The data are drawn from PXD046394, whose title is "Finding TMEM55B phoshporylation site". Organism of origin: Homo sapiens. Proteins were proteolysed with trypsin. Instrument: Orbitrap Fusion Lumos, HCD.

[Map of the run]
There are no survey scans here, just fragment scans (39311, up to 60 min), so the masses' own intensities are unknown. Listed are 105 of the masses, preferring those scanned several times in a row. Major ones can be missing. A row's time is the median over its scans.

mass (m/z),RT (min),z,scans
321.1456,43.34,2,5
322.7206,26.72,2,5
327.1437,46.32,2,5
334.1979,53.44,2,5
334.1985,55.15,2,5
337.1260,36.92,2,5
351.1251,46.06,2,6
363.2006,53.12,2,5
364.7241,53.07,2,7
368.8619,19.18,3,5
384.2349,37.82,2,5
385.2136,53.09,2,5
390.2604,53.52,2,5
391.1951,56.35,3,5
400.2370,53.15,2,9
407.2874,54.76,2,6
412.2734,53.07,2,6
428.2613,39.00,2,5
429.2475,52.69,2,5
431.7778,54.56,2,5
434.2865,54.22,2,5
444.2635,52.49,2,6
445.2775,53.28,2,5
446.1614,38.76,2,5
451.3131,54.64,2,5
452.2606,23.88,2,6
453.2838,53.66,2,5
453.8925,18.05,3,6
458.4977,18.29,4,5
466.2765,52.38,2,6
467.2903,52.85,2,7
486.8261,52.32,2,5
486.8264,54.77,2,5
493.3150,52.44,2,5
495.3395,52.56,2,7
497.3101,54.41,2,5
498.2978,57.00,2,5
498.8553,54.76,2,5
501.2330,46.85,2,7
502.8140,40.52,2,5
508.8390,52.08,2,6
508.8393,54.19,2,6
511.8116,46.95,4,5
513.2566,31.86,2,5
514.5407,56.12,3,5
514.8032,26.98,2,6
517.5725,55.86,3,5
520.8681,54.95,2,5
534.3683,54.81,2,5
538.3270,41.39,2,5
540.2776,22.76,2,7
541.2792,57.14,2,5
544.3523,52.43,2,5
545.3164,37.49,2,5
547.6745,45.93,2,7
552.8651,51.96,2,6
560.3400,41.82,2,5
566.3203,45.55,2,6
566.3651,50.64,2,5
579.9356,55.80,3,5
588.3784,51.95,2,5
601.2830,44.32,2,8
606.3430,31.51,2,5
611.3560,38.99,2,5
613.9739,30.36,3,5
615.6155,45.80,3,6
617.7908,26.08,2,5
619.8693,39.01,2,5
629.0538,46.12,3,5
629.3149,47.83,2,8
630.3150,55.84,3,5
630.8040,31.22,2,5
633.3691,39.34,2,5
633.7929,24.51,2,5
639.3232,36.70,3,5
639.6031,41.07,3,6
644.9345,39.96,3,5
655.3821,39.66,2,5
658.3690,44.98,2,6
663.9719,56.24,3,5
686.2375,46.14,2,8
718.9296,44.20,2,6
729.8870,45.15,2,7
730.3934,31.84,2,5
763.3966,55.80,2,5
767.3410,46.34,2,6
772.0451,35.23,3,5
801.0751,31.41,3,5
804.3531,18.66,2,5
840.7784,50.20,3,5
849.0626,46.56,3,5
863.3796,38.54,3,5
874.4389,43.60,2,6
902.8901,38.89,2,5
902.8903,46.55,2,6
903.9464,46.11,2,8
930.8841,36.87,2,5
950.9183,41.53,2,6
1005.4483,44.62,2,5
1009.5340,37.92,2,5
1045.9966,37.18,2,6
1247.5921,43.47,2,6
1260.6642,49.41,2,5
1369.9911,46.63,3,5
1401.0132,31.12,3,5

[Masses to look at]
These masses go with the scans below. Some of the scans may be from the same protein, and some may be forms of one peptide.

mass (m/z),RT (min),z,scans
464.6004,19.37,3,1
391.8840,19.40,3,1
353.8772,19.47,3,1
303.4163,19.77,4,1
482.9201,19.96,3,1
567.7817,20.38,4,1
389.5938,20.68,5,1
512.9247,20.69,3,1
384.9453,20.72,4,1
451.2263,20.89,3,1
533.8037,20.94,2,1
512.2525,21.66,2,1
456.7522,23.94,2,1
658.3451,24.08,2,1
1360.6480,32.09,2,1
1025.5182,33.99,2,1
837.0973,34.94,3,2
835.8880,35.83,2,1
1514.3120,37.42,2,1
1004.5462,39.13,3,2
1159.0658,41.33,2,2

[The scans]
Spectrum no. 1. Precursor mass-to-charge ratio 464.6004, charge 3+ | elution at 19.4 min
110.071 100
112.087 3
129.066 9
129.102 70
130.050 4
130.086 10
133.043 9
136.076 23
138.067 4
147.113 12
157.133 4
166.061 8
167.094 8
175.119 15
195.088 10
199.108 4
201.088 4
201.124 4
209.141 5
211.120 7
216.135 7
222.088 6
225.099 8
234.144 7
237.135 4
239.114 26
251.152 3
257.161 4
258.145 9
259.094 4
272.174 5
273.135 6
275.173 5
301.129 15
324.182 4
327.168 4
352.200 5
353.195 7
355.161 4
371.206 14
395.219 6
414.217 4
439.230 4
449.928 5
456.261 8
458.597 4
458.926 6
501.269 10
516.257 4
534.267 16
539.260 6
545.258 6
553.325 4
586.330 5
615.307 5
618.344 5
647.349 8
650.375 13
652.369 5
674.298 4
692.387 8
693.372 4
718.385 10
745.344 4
Interpreted peaks: [(175.119, "y_1 +R"), (456.261, "y_4 +PPS"), (618.344, "y_12²⁺"), (586.330, "b_6"), (439.230, "y_4-NH3"), (692.387, "y_6-NH3"), (395.219, "y_7-NH3²⁺"), (211.120, "b_2-NH3"), (234.144, "b_5-H2O²⁺"), (458.597, "p-H2O³⁺"), (458.926, "p-NH3³⁺"), (112.087, "immonium R-NH3")]
Candidate: RAVSATPPRPPSR - 0.90

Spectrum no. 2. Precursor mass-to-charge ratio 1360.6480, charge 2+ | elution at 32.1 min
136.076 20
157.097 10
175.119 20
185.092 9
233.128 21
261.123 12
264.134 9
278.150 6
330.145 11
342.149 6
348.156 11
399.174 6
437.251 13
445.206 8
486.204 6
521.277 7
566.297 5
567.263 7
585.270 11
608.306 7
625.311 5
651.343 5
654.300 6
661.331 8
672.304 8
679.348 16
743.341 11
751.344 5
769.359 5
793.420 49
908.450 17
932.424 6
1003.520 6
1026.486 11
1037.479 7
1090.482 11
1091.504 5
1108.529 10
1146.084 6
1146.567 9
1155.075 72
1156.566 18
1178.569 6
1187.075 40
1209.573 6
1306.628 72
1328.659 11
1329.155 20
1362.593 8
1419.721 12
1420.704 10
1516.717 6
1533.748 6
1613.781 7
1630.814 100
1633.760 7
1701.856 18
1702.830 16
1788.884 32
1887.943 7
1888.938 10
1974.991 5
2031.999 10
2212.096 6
Interpreted peaks: [(175.119, "y_1 +R"), (437.251, "y_3 +YV"), (566.297, "y_4 +E"), (793.420, "y_6 +NL"), (908.450, "y_7 +D"), (1037.479, "y_8 +E"), (1108.529, "y_9 +A"), (1209.573, "y_10 +T"), (1306.628, "y_11 +P"), (1419.721, "y_12 +L"), (1533.748, "y_13 +N"), (1630.814, "y_14 +P"), (1701.856, "y_15 +A"), (1788.884, "y_16 +S"), (1887.943, "y_17 +V"), (1974.991, "y_18 +S"), (2031.999, "y_19 +G"), (1187.075, "y_22²⁺ +PPM[Oxidation]"), (261.123, "b_2 +YP"), (348.156, "b_3 +S"), (445.206, "b_4 +P"), (932.424, "b_9"), (1090.482, "b_11 +SA"), (1091.504, "y_9-NH3"), (1516.717, "y_13-NH3"), (1613.781, "y_14-NH3"), (2212.096, "y_21-CH4SO"), (1155.075, "y_22-CH4SO²⁺"), (1178.569, "y_22-NH3²⁺"), (330.145, "b_3-H2O"), (1026.486, "b_11-CH4SO"), (233.128, "a_2"), (157.097, "int(PS-CO)"), (185.092, "int(PS)"), (342.149, "int(PPM[Oxidation])"), (486.204, "int(PPM[Oxidation]GS)"), (585.270, "int(PPM[Oxidation]GSV)"), (136.076, "immonium Y"), (1888.938, "y_17 iso1")]
Candidate: YPSPPM[Oxidation]GSVSAPNLPTAEDNLEYVR - 0.99

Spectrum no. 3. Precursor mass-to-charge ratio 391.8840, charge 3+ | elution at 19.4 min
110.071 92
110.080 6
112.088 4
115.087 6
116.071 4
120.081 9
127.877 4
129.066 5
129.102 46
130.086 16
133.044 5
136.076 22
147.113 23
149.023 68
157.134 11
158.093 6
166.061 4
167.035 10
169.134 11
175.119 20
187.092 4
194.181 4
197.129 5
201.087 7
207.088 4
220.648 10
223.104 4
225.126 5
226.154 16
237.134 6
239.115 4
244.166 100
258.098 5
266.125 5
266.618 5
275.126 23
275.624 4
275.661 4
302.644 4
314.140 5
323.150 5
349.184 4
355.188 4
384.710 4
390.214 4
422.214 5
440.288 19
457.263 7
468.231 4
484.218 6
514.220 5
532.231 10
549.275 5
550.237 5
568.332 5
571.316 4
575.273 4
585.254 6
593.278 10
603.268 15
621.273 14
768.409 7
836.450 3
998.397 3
Interpreted peaks: [(147.113, "y_1 +K"), (244.166, "y_2 +P"), (440.288, "y_4 +PV"), (220.648, "y_4²⁺"), (275.126, "b_2 +HH"), (550.237, "b_5 +TSS"), (275.624, "b_5²⁺"), (621.273, "b_6 +A"), (129.102, "y_1-H2O"), (130.086, "y_1-NH3"), (226.154, "y_2-H2O"), (223.104, "b_4-H2O²⁺"), (532.231, "b_5-H2O"), (266.618, "b_5-H2O²⁺"), (603.268, "b_6-H2O"), (593.278, "a_6"), (169.134, "int(PV-CO)"), (197.129, "int(PV)"), (239.115, "int(HT)"), (110.071, "immonium H")]
Candidate: HHTSSAIPVPK - 0.99

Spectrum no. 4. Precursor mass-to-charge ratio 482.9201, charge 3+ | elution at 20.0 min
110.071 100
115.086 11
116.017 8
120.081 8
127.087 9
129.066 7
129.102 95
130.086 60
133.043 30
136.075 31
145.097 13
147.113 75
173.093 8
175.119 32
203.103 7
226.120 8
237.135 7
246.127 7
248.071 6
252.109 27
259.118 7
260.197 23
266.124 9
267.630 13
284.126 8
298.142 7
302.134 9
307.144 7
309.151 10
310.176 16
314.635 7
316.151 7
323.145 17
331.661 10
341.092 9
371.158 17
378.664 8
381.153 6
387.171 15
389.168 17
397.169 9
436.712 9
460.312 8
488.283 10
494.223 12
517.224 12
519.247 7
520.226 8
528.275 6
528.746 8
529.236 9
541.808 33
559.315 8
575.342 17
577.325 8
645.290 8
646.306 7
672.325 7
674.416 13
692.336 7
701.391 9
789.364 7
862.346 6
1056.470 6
Interpreted peaks: [(147.113, "y_1 +K"), (260.197, "y_2 +I"), (460.312, "y_4 +SI"), (575.342, "y_5 +D"), (674.416, "y_6 +V"), (252.109, "b_2 +NH"), (389.168, "b_3 +H"), (517.224, "b_4 +Q"), (259.118, "b_4²⁺"), (645.290, "b_5 +Q"), (323.145, "b_5²⁺"), (387.171, "b_6²⁺ +Q"), (436.712, "b_7²⁺ +V"), (494.223, "b_8²⁺ +D"), (129.102, "y_1-H2O"), (130.086, "y_1-NH3"), (371.158, "b_3-H2O"), (314.635, "b_5-NH3²⁺"), (378.664, "b_6-NH3²⁺"), (1056.470, "b_9-H2O"), (529.236, "b_9-NH3²⁺"), (266.124, "int(HQ)"), (284.126, "int(VDS-H2O)"), (298.142, "int(DSI-H2O)"), (302.134, "int(VDS)"), (316.151, "int(DSI)"), (110.071, "immonium H")]
Candidate: NHHQQQVDSIIK - 0.99

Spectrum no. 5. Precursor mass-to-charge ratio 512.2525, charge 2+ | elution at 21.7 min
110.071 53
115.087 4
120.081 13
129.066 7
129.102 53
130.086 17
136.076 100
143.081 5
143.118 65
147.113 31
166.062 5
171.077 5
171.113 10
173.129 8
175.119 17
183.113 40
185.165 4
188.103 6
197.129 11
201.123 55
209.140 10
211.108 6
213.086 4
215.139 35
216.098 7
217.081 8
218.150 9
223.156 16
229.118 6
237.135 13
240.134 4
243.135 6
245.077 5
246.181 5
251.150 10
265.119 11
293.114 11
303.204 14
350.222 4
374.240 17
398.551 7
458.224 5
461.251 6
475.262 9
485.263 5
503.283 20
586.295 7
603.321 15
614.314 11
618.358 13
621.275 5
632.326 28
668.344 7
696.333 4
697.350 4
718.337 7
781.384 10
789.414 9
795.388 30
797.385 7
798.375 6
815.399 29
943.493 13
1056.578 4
Interpreted peaks: [(147.113, "y_1 +K"), (246.181, "y_2 +V"), (303.204, "y_3 +G"), (374.240, "y_4 +A"), (503.283, "y_5 +E"), (632.326, "y_6 +E"), (795.388, "y_7 +Y"), (229.118, "b_2 +EV"), (129.102, "y_1-H2O"), (130.086, "y_1-NH3"), (614.314, "y_6-H2O"), (211.108, "b_2-H2O"), (201.123, "a_2"), (136.076, "immonium Y")]
Candidate: EVYEEAGVK - 0.99

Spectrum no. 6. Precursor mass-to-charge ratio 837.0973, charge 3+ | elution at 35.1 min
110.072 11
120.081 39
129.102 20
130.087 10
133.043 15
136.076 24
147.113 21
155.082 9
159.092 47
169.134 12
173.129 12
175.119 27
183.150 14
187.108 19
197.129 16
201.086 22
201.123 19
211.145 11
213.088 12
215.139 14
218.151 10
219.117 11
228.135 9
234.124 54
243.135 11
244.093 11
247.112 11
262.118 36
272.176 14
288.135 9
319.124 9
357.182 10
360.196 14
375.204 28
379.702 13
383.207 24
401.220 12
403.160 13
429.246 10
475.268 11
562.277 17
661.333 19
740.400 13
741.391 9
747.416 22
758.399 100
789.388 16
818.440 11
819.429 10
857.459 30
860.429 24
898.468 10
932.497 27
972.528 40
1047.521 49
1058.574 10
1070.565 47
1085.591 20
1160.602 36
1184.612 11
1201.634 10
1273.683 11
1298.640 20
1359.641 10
Interpreted peaks: [(175.119, "y_1 +R"), (562.277, "y_4 +INC[Carbamidomethyl]"), (758.399, "y_6 +PV"), (379.702, "y_6²⁺"), (1298.640, "y_12"), (201.086, "b_2 +AE"), (133.043, "immonium C(cam)"), (136.076, "immonium Y")]
Candidate: AELPPPYTAIASPDASGIPVINC[Carbamidomethyl]R - 0.90
Probable second peptide in the scan: NFINNPLAQADWAAK, charge 2, m/z 836.93; its peaks: y_1 147.113, y_2 218.151, b_2 262.118, b_3 375.204, y_4 475.268, y_6 661.333, y_7 789.388, y_8 860.429, y_10 1070.565, y_11 1184.612

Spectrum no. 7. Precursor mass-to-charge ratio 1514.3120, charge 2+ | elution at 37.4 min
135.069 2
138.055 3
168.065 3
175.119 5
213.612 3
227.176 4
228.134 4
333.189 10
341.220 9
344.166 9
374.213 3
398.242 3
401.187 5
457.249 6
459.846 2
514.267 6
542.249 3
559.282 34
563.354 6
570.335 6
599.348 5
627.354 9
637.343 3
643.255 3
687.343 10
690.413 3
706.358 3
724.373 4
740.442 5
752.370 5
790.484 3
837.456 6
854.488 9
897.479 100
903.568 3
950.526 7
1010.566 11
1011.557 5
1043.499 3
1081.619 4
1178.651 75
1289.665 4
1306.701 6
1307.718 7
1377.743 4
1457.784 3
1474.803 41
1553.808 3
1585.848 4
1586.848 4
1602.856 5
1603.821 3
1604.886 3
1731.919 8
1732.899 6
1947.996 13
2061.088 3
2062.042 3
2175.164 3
Interpreted peaks: [(175.119, "y_1 +R"), (333.189, "y_3 +GT"), (559.282, "y_5 +PE"), (687.343, "y_6 +Q"), (897.479, "y_8 +PI"), (1010.566, "y_9 +L"), (1081.619, "y_10 +A"), (1178.651, "y_11 +P"), (1306.701, "y_12 +Q"), (1377.743, "y_13 +A"), (1474.803, "y_14 +P"), (1602.856, "y_15 +Q"), (1731.919, "y_16 +E"), (1947.996, "y_18 +SE"), (2061.088, "y_19 +I"), (1457.784, "y_27²⁺"), (227.176, "b_2 +II"), (341.220, "b_3 +N"), (854.488, "b_8"), (1553.808, "b_14"), (542.249, "y_5-NH3"), (1289.665, "y_12-NH3"), (1585.848, "y_15-NH3"), (690.413, "b_7-NH3"), (790.484, "b_8-CH4SO"), (837.456, "b_8-NH3"), (903.568, "b_9-CH4SO"), (950.526, "b_9-NH3"), (228.134, "int(IN)"), (344.166, "int(PVM[Oxidation])"), (374.213, "int(M[Oxidation]LI)"), (398.242, "int(INLG)"), (401.187, "int(GPVM[Oxidation])"), (457.249, "int(PVM[Oxidation]L)"), (570.335, "int(PVM[Oxidation]LI)"), (1586.848, "y_15-NH3 iso1")]
Candidate: IINLGPVM[Oxidation]LISEEQPAQPALPIQPEGTR - 0.99

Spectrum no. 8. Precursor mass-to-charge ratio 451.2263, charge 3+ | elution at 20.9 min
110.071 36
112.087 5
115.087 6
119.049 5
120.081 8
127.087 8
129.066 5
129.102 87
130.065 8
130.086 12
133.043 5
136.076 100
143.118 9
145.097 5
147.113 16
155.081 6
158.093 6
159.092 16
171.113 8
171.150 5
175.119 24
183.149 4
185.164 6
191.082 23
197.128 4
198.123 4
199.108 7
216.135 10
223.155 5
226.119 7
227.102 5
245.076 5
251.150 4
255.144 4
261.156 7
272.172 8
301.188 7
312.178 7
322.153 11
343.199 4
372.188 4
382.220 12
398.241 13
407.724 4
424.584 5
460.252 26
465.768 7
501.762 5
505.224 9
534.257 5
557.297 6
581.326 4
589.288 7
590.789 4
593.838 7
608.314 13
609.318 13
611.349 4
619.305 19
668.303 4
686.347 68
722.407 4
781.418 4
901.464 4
Interpreted peaks: [(175.119, "y_1 +R"), (460.252, "y_4 +PST"), (589.288, "y_5 +E"), (686.347, "y_6 +P"), (407.724, "y_7²⁺ +K"), (501.762, "y_9²⁺ +TS"), (158.093, "y_1-NH3"), (322.153, "a_2"), (112.087, "immonium R-NH3"), (136.076, "immonium Y"), (159.092, "immonium W")]
Candidate: YWTSKPEPSTR - 0.99
Probable second peptide in the scan: RPAGPELQTPPGK, charge 3, m/z 449.92; its peaks: y_1 147.113, y_3 301.188, b_4 382.220, y_4 398.241, b_6 608.314

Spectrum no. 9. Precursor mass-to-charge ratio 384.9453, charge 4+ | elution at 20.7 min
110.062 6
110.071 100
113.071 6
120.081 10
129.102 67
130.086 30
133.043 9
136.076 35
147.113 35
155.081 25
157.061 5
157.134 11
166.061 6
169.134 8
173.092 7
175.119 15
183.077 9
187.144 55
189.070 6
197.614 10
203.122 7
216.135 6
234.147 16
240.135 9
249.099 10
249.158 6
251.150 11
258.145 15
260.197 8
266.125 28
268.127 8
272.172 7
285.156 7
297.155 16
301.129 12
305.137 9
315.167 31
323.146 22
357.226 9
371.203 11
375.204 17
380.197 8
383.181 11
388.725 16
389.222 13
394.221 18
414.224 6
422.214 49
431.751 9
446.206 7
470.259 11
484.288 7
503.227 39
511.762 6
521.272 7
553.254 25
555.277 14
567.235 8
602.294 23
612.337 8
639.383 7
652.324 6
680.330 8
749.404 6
Interpreted peaks: [(147.113, "y_1 +K"), (234.147, "y_2 +S"), (371.203, "y_3 +H"), (484.288, "y_4 +I"), (612.337, "y_5 +Q"), (749.404, "y_6 +H"), (375.204, "y_6²⁺"), (431.751, "y_7²⁺ +L"), (511.762, "y_8²⁺ +C[Carbamidomethyl]"), (555.277, "y_9²⁺ +S"), (652.324, "b_11²⁺"), (129.102, "y_1-H2O"), (130.086, "y_1-NH3"), (216.135, "y_2-H2O"), (183.077, "b_2-H2O"), (173.092, "a_2"), (297.155, "int(INS-H2O)"), (315.167, "int(INS)"), (110.071, "immonium H"), (133.043, "immonium C(cam)")]
Candidate: EAINSC[Carbamidomethyl]LHQIHSK - 0.99

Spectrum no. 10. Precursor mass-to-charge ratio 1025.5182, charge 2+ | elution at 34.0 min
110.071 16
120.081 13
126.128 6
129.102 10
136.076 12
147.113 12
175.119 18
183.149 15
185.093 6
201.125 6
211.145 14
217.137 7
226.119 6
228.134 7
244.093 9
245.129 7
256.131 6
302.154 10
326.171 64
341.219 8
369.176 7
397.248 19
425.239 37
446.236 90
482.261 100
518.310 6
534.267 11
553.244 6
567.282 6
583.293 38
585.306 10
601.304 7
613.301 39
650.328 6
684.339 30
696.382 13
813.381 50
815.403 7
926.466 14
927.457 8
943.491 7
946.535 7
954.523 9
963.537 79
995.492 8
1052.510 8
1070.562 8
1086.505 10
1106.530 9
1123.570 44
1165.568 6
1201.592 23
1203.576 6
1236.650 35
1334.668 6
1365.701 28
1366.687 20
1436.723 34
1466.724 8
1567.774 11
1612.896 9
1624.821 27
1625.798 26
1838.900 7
Interpreted peaks: [(147.113, "y_1 +K"), (534.267, "y_4 +HYS"), (995.492, "y_8"), (1052.510, "y_9 +G"), (583.293, "y_10²⁺ +L"), (684.339, "y_12²⁺ +DS"), (1466.724, "y_13 +V"), (244.093, "b_3 +GAD"), (129.102, "y_1-H2O"), (815.403, "y_7-NH3"), (567.282, "b_6-NH3"), (1201.592, "b_12-NH3"), (110.071, "immonium H"), (136.076, "immonium Y")]
Candidate: GADLNLVDSLGYNALHYSK - 0.90

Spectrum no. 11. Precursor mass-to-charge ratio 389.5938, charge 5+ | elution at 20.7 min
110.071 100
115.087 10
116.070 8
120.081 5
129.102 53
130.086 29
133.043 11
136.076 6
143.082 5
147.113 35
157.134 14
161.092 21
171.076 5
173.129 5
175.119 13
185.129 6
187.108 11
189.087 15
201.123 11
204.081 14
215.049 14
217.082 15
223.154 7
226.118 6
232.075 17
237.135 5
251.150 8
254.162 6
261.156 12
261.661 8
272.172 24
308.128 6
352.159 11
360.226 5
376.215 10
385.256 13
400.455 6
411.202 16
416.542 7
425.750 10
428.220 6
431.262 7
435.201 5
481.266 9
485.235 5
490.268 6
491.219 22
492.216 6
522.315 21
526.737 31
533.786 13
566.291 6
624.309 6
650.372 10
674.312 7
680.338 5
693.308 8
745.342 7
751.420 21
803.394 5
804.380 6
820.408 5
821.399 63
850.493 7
Interpreted peaks: [(147.113, "y_1 +K"), (261.156, "y_2 +N"), (360.226, "y_3 +V"), (431.262, "y_4 +A"), (428.220, "y_8²⁺"), (624.309, "y_12²⁺"), (416.542, "y_12³⁺"), (129.102, "y_1-H2O"), (130.086, "y_1-NH3"), (680.338, "y_6-NH3"), (352.159, "int(DVH)"), (110.071, "immonium H")]
Candidate: MDVHITPGTHASEHAVNK - 0.90

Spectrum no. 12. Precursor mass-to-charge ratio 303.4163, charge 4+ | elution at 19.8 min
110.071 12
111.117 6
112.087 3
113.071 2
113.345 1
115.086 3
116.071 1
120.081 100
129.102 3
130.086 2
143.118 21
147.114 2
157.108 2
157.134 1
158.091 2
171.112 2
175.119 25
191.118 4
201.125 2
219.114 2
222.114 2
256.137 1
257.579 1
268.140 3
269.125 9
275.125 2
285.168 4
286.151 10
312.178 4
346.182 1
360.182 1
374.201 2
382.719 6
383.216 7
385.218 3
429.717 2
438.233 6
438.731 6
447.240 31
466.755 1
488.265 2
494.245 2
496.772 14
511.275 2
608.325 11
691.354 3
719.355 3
Interpreted peaks: [(175.119, "y_1 +R"), (312.178, "y_2 +H"), (383.216, "y_3 +A"), (511.275, "y_4 +Q"), (256.137, "y_4²⁺"), (608.325, "y_5 +P"), (382.719, "y_6²⁺ +R"), (447.240, "y_7²⁺ +E"), (496.772, "y_8²⁺ +V"), (219.114, "b_2 +FA"), (346.182, "b_9³⁺"), (157.108, "y_1-H2O"), (158.091, "y_1-NH3"), (494.245, "y_4-NH3"), (374.201, "y_6-NH3²⁺"), (438.233, "y_7-H2O²⁺"), (438.731, "y_7-NH3²⁺"), (488.265, "y_8-NH3²⁺"), (191.118, "a_2"), (143.118, "int(AV-CO)"), (171.112, "int(AV)"), (268.140, "int(ER-H2O)"), (286.151, "int(ER)"), (385.218, "int(VER)"), (110.071, "immonium H"), (112.087, "immonium R-NH3"), (120.081, "immonium F")]
Candidate: FAVERPQAHR - 0.99

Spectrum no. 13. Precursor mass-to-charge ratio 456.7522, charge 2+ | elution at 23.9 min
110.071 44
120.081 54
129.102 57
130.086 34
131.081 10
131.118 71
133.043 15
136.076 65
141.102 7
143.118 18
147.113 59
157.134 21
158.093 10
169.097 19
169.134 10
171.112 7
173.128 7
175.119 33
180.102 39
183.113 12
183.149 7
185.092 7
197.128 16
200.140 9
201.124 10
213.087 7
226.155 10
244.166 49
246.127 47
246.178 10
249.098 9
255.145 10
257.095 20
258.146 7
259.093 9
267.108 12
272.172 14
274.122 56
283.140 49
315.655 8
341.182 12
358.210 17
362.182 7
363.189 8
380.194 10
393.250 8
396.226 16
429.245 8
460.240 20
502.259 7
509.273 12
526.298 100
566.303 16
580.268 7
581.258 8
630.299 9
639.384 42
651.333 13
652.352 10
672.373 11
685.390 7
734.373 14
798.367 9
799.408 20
Interpreted peaks: [(147.113, "y_1 +K"), (244.166, "y_2 +P"), (358.210, "y_3 +N"), (429.245, "y_4 +A"), (526.298, "y_5 +P"), (639.384, "y_6 +L"), (799.408, "y_7 +C[Carbamidomethyl]"), (274.122, "b_2 +LC[Carbamidomethyl]"), (129.102, "y_1-H2O"), (130.086, "y_1-NH3"), (226.155, "y_2-H2O"), (341.182, "y_3-NH3"), (509.273, "y_5-NH3"), (651.333, "b_6-H2O"), (246.127, "a_2"), (283.140, "int(PAN)"), (380.194, "int(PANP)"), (396.226, "int(LPAN)"), (133.043, "immonium C(cam)")]
Candidate: LC[Carbamidomethyl]LPANPK - 0.99

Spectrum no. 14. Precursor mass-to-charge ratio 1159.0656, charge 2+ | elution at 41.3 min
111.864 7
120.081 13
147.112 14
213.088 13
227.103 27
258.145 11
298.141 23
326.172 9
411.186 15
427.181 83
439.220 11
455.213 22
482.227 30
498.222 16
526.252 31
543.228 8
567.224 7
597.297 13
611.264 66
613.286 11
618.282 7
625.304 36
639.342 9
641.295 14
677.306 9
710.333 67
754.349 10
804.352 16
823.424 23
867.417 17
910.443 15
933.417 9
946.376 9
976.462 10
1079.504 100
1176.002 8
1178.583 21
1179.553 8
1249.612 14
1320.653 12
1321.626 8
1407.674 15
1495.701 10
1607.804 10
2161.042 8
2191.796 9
Interpreted peaks: [(147.112, "y_1 +K"), (439.220, "y_3 +YE"), (625.304, "y_4 +W"), (754.349, "y_5 +E"), (867.417, "y_6 +L"), (1079.504, "y_8 +PD"), (1178.583, "y_9 +V"), (1249.612, "y_10 +A"), (1320.653, "y_11 +A"), (1407.674, "y_12 +S"), (1607.804, "y_14 +LS"), (411.186, "b_4"), (482.227, "b_5 +A"), (611.264, "b_6 +E"), (710.333, "b_7 +V"), (823.424, "b_8 +L"), (910.443, "b_9 +S"), (258.145, "y_2-H2O"), (213.088, "int(PD)"), (227.103, "int(PE)"), (298.141, "int(APE)"), (326.172, "int(PDL)"), (427.181, "int(PEAE)"), (455.213, "int(PDLE)"), (526.252, "int(PEAEV)"), (641.295, "int(PDLEW)"), (804.352, "int(PDLEWY)")]
Candidate: [Acetyl]-AAPEAEVLSSAAVPDLEWYEK - 0.99

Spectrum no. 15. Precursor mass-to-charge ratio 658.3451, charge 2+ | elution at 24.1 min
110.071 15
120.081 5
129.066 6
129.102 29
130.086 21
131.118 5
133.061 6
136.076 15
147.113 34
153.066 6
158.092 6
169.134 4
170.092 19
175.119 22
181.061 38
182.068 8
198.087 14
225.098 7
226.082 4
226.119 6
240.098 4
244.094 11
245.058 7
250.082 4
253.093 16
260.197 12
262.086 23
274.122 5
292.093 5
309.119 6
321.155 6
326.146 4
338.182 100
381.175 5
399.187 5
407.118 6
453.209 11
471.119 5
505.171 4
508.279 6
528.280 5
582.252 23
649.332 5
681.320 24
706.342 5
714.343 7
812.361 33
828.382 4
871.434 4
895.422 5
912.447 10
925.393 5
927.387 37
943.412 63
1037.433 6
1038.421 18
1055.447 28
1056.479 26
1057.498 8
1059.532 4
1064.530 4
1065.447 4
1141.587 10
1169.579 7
Interpreted peaks: [(147.113, "y_1 +K"), (260.197, "y_2 +L"), (528.280, "b_4"), (714.343, "b_6 +GE"), (828.382, "b_7 +N"), (943.412, "b_8 +D"), (1169.579, "b_10 +LL"), (129.102, "y_1-H2O"), (130.086, "y_1-NH3"), (925.393, "b_8-H2O"), (1141.587, "a_10")]
Candidate: ERLEGENDLLK - 0.99
Probable second peptide in the scan: NM[Oxidation]QDMVEDYR, charge 2, m/z 658.77; its peaks: y_1 175.119, b_2 262.086, y_2 338.182, y_3 453.209, b_4 505.171, y_4 582.252, y_5 681.320, y_6 812.361, y_7 927.387, y_8 1055.447

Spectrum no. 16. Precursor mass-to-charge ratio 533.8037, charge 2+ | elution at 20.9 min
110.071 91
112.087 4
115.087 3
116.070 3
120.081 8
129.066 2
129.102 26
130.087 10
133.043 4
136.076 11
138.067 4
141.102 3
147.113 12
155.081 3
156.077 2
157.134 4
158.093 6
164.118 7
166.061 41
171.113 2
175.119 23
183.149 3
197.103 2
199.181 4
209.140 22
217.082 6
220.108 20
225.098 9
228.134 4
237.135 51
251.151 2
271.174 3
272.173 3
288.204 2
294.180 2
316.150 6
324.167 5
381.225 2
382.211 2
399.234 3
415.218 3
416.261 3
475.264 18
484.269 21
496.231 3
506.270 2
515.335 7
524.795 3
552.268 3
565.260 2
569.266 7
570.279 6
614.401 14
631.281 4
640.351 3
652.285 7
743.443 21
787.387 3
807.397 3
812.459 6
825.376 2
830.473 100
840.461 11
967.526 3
Interpreted peaks: [(175.119, "y_1 +R"), (288.204, "y_2 +I"), (416.261, "y_3 +Q"), (515.335, "y_4 +V"), (614.401, "y_5 +V"), (743.443, "y_6 +E"), (830.473, "y_7 +S"), (967.526, "y_8 +H"), (484.269, "y_8²⁺"), (237.135, "b_2 +VH"), (324.167, "b_3 +S"), (158.093, "y_1-NH3"), (271.174, "y_2-NH3"), (399.234, "y_3-NH3"), (812.459, "y_7-H2O"), (475.264, "y_8-H2O²⁺"), (209.140, "a_2"), (524.795, "p-H2O²⁺"), (197.103, "int(HS-CO)"), (217.082, "int(SE)"), (225.098, "int(HS)"), (228.134, "int(VQ)"), (316.150, "int(SEV)"), (415.218, "int(SEVV)"), (110.071, "immonium H"), (112.087, "immonium R-NH3")]
Candidate: VHSEVVQIR - 0.99

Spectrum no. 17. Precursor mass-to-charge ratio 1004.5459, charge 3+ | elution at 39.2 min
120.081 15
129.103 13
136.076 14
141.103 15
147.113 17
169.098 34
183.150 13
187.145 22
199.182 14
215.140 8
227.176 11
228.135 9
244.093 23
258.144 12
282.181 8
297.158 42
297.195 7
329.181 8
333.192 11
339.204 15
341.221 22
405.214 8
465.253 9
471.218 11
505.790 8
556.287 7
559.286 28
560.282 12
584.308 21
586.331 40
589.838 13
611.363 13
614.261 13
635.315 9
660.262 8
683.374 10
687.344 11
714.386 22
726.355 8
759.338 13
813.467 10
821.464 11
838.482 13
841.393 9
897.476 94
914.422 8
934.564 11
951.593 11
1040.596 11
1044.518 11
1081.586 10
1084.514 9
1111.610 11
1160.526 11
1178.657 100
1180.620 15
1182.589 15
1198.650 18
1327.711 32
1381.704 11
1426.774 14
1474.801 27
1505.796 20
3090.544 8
Relative to scan 7, the neutral mass is about 15.99 Da lighter. The peaks in common include scan 7's b_2, b_3, y_3, y_5, y_6, y_8, y_11 and y_14. Shifted by that mass: that scan's b_8 to 838.482.
Interpreted peaks: [(333.192, "y_3 +GTR"), (559.286, "y_5 +PE"), (687.344, "y_6 +Q"), (897.476, "y_8 +PI"), (505.790, "y_9²⁺ +L"), (1081.586, "y_10 +A"), (1178.657, "y_11 +P"), (589.838, "y_11²⁺"), (1474.801, "y_14 +PAQ"), (227.176, "b_2 +II"), (341.221, "b_3 +N"), (838.482, "b_8"), (1327.711, "y_25-NH3²⁺"), (821.464, "b_8-NH3"), (199.182, "a_2"), (282.181, "int(PAL)"), (297.158, "int(QPA)"), (339.204, "int(PIQ)")]
Candidate: IINLGPVMLISEEQPAQPALPIQPEGTR - 0.90

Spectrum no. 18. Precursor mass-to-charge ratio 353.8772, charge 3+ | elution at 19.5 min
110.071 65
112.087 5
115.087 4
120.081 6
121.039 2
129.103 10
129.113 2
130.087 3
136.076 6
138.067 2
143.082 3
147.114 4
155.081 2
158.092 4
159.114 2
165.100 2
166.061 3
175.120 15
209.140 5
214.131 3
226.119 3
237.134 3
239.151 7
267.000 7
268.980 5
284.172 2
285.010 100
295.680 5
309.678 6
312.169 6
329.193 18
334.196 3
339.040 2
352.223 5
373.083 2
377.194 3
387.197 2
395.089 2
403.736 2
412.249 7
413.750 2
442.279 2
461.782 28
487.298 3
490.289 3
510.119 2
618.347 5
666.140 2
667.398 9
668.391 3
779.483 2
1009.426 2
Interpreted peaks: [(175.120, "y_1 +R"), (329.193, "y_3 +PG"), (165.100, "y_3²⁺"), (442.279, "y_4 +I"), (667.398, "y_6 +PQ"), (334.196, "y_6²⁺"), (412.249, "y_7²⁺ +R"), (461.782, "y_8²⁺ +V"), (237.134, "b_2 +HV"), (490.289, "b_4 +RP"), (618.347, "b_5 +Q"), (309.678, "b_5²⁺"), (158.092, "y_1-NH3"), (214.131, "y_2-H2O"), (312.169, "y_3-NH3"), (403.736, "y_7-NH3²⁺"), (209.140, "a_2"), (155.081, "int(PG)"), (226.119, "int(PQ)"), (110.071, "immonium H"), (112.087, "immonium R-NH3"), (129.113, "immonium R")]
Candidate: HVRPQIPGR - 0.99

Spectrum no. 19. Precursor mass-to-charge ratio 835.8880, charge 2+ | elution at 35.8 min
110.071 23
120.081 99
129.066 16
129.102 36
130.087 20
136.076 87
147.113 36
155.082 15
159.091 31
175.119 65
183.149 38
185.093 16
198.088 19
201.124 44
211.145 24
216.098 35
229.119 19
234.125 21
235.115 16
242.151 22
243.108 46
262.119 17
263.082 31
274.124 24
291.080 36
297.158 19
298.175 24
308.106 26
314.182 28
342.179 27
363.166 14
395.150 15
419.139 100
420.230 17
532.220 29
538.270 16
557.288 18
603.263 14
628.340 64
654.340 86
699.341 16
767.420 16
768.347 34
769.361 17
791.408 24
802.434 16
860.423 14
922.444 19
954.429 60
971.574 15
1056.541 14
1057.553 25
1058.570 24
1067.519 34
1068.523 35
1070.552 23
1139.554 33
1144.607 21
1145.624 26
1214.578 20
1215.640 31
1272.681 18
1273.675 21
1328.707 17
Interpreted peaks: [(147.113, "y_1 +K"), (420.230, "y_3 +C[Carbamidomethyl]I"), (557.288, "y_4 +H"), (654.340, "y_5 +P"), (767.420, "y_6 +L"), (1068.523, "y_9 +DDA"), (1139.554, "y_10 +A"), (291.080, "b_2 +C[Pyro-carbamidomethyl]F"), (419.139, "b_3 +Q"), (532.220, "b_4 +L"), (603.263, "b_5 +A"), (129.102, "y_1-H2O"), (130.087, "y_1-NH3"), (263.082, "a_2"), (395.150, "int(PHC[Carbamidomethyl])"), (110.071, "immonium H"), (120.081, "immonium F")]
Candidate: C[Pyro-carbamidomethyl]FQLADDALPHC[Carbamidomethyl]IK - 0.75

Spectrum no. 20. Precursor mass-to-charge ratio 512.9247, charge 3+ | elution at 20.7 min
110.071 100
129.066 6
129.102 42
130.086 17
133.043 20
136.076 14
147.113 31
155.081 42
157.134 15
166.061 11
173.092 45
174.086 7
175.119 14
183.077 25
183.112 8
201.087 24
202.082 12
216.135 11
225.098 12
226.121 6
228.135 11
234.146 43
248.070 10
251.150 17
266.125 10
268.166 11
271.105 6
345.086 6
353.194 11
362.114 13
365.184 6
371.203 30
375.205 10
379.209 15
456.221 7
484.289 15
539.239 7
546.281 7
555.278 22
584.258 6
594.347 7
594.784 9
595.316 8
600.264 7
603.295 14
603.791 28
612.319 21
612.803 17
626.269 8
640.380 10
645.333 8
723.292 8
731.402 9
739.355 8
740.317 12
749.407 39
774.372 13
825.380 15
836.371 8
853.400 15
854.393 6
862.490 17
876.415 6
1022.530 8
The same neutral mass as scan 9, at another charge and at about the same time. The peaks in common include that scan's y_1, y_2, y_3, y_4, y_6, y_6²⁺ and y_9²⁺.
Interpreted peaks: [(147.113, "y_1 +K"), (234.146, "y_2 +S"), (371.203, "y_3 +H"), (484.289, "y_4 +I"), (749.407, "y_6 +HQ"), (375.205, "y_6²⁺"), (862.490, "y_7 +L"), (1022.530, "y_8 +C[Carbamidomethyl]"), (555.278, "y_9²⁺ +S"), (201.087, "b_2 +EA"), (129.102, "y_1-H2O"), (130.086, "y_1-NH3"), (216.135, "y_2-H2O"), (353.194, "y_3-H2O"), (595.316, "y_5-NH3"), (731.402, "y_6-H2O"), (546.281, "y_9-H2O²⁺"), (603.295, "y_10-H2O²⁺"), (603.791, "y_10-NH3²⁺"), (183.077, "b_2-H2O"), (173.092, "a_2"), (174.086, "int(NS-CO)"), (202.082, "int(NS)"), (225.098, "int(HS)"), (228.135, "int(IN)"), (248.070, "int(SC[Carbamidomethyl])"), (251.150, "int(LH)"), (266.125, "int(HQ)"), (362.114, "int(NSC[Carbamidomethyl])"), (379.209, "int(LHQ)"), (539.239, "int(C[Carbamidomethyl]LHQ)"), (110.071, "immonium H"), (133.043, "immonium C(cam)")]
Candidate: EAINSC[Carbamidomethyl]LHQIHSK - 0.99

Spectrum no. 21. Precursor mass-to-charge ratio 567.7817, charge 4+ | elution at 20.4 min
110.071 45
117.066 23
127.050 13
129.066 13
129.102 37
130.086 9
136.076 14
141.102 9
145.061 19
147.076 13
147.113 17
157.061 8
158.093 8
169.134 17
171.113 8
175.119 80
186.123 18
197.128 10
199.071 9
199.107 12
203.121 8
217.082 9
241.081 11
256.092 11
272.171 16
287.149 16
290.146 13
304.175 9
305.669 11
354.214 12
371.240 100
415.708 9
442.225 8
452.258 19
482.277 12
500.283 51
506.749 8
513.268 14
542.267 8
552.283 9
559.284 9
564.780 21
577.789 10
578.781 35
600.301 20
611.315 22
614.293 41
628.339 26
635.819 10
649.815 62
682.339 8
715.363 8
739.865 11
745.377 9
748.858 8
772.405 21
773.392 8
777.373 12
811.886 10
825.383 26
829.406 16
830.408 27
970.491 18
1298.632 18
Interpreted peaks: [(175.119, "y_1 +R"), (371.240, "y_3 +PV"), (186.123, "y_3²⁺"), (500.283, "y_4 +E"), (628.339, "y_5 +Q"), (715.363, "y_6 +S"), (772.405, "y_7 +G"), (970.491, "y_9 +PT"), (552.283, "y_16³⁺"), (145.061, "b_2 +GS"), (614.293, "b_6"), (825.383, "b_8 +PN"), (578.781, "b_11²⁺ +PPH"), (1298.632, "b_13 +AA"), (649.815, "b_13²⁺"), (748.858, "b_15²⁺ +PT"), (777.373, "b_16²⁺ +G"), (158.093, "y_1-NH3"), (354.214, "y_3-NH3"), (482.277, "y_4-H2O"), (611.315, "y_5-NH3"), (305.669, "y_5-H2O²⁺"), (127.050, "b_2-H2O"), (256.092, "b_3-H2O"), (739.865, "b_15-H2O²⁺"), (811.886, "b_17-H2O²⁺"), (117.066, "a_2"), (169.134, "int(PV-CO)"), (171.113, "int(PT-CO)"), (197.128, "int(PV)"), (199.071, "int(SE-H2O)"), (199.107, "int(PT)"), (217.082, "int(SE)"), (110.071, "immonium H")]
Candidate: GSESPRPNPPHAAPTGSQEPVR - 0.99

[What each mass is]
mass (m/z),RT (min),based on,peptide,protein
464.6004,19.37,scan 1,RAVSATPPRPPSR,BIRC6
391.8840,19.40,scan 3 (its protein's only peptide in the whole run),HHTSSAIPVPK,UVRAG (rests on one peptide)
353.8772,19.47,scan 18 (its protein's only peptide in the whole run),HVRPQIPGR,MYO18B (rests on one peptide)
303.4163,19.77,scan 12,FAVERPQAHR,RIN3
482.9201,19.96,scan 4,NHHQQQVDSIIK,GOLGA4
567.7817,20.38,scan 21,GSESPRPNPPHAAPTGSQEPVR,TBC1D1
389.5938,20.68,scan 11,MDVHITPGTHASEHAVNK,CIAO2B
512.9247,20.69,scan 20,EAINSC[Carbamidomethyl]LHQIHSK,RIN3
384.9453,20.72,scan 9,EAINSC[Carbamidomethyl]LHQIHSK,RIN3
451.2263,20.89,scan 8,YWTSKPEPSTR,TRIM16 (or a close relative)
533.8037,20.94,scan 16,VHSEVVQIR,RAI14
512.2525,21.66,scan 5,EVYEEAGVK,NUDT10 (or a close relative)
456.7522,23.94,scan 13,LC[Carbamidomethyl]LPANPK,RIN3
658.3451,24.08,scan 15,ERLEGENDLLK,CALCOCO2
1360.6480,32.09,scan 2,YPSPPM[Oxidation]GSVSAPNLPTAEDNLEYVR,CRKL
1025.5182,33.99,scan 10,GADLNLVDSLGYNALHYSK,RAI14
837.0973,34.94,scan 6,AELPPPYTAIASPDASGIPVINC[Carbamidomethyl]R,PIP4P2
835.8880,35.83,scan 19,C[Pyro-carbamidomethyl]FQLADDALPHC[Carbamidomethyl]IK (uncertain),"RIN3, if the peptide is right"
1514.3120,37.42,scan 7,IINLGPVM[Oxidation]LISEEQPAQPALPIQPEGTR,PIP4P2
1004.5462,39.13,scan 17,IINLGPVMLISEEQPAQPALPIQPEGTR,PIP4P2
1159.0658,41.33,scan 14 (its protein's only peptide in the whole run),[Acetyl]-AAPEAEVLSSAAVPDLEWYEK,MAD2L1BP (rests on one peptide)

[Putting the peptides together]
- Scans 6, 7 and 17: 2 peptides of Type 2 phosphatidylinositol 4,5-bisphosphate 4-phosphatase (PIP4P2, Q8N4L2). These scans cover residues 36-59 and 124-151 of its 257 residues.
- Scans 9, 12, 13 and 20: 3 peptides of Ras and Rab interactor 3 (RIN3, Q8TB24). These scans cover residues 34-41, 693-705 and 913-922 of its 985 residues. Scan 19 may belong here too.
- Scans 10 and 16: 2 peptides of Ankycorbin (RAI14, Q9P0K7). These scans cover residues 208-226 and 817-825 of its 980 residues.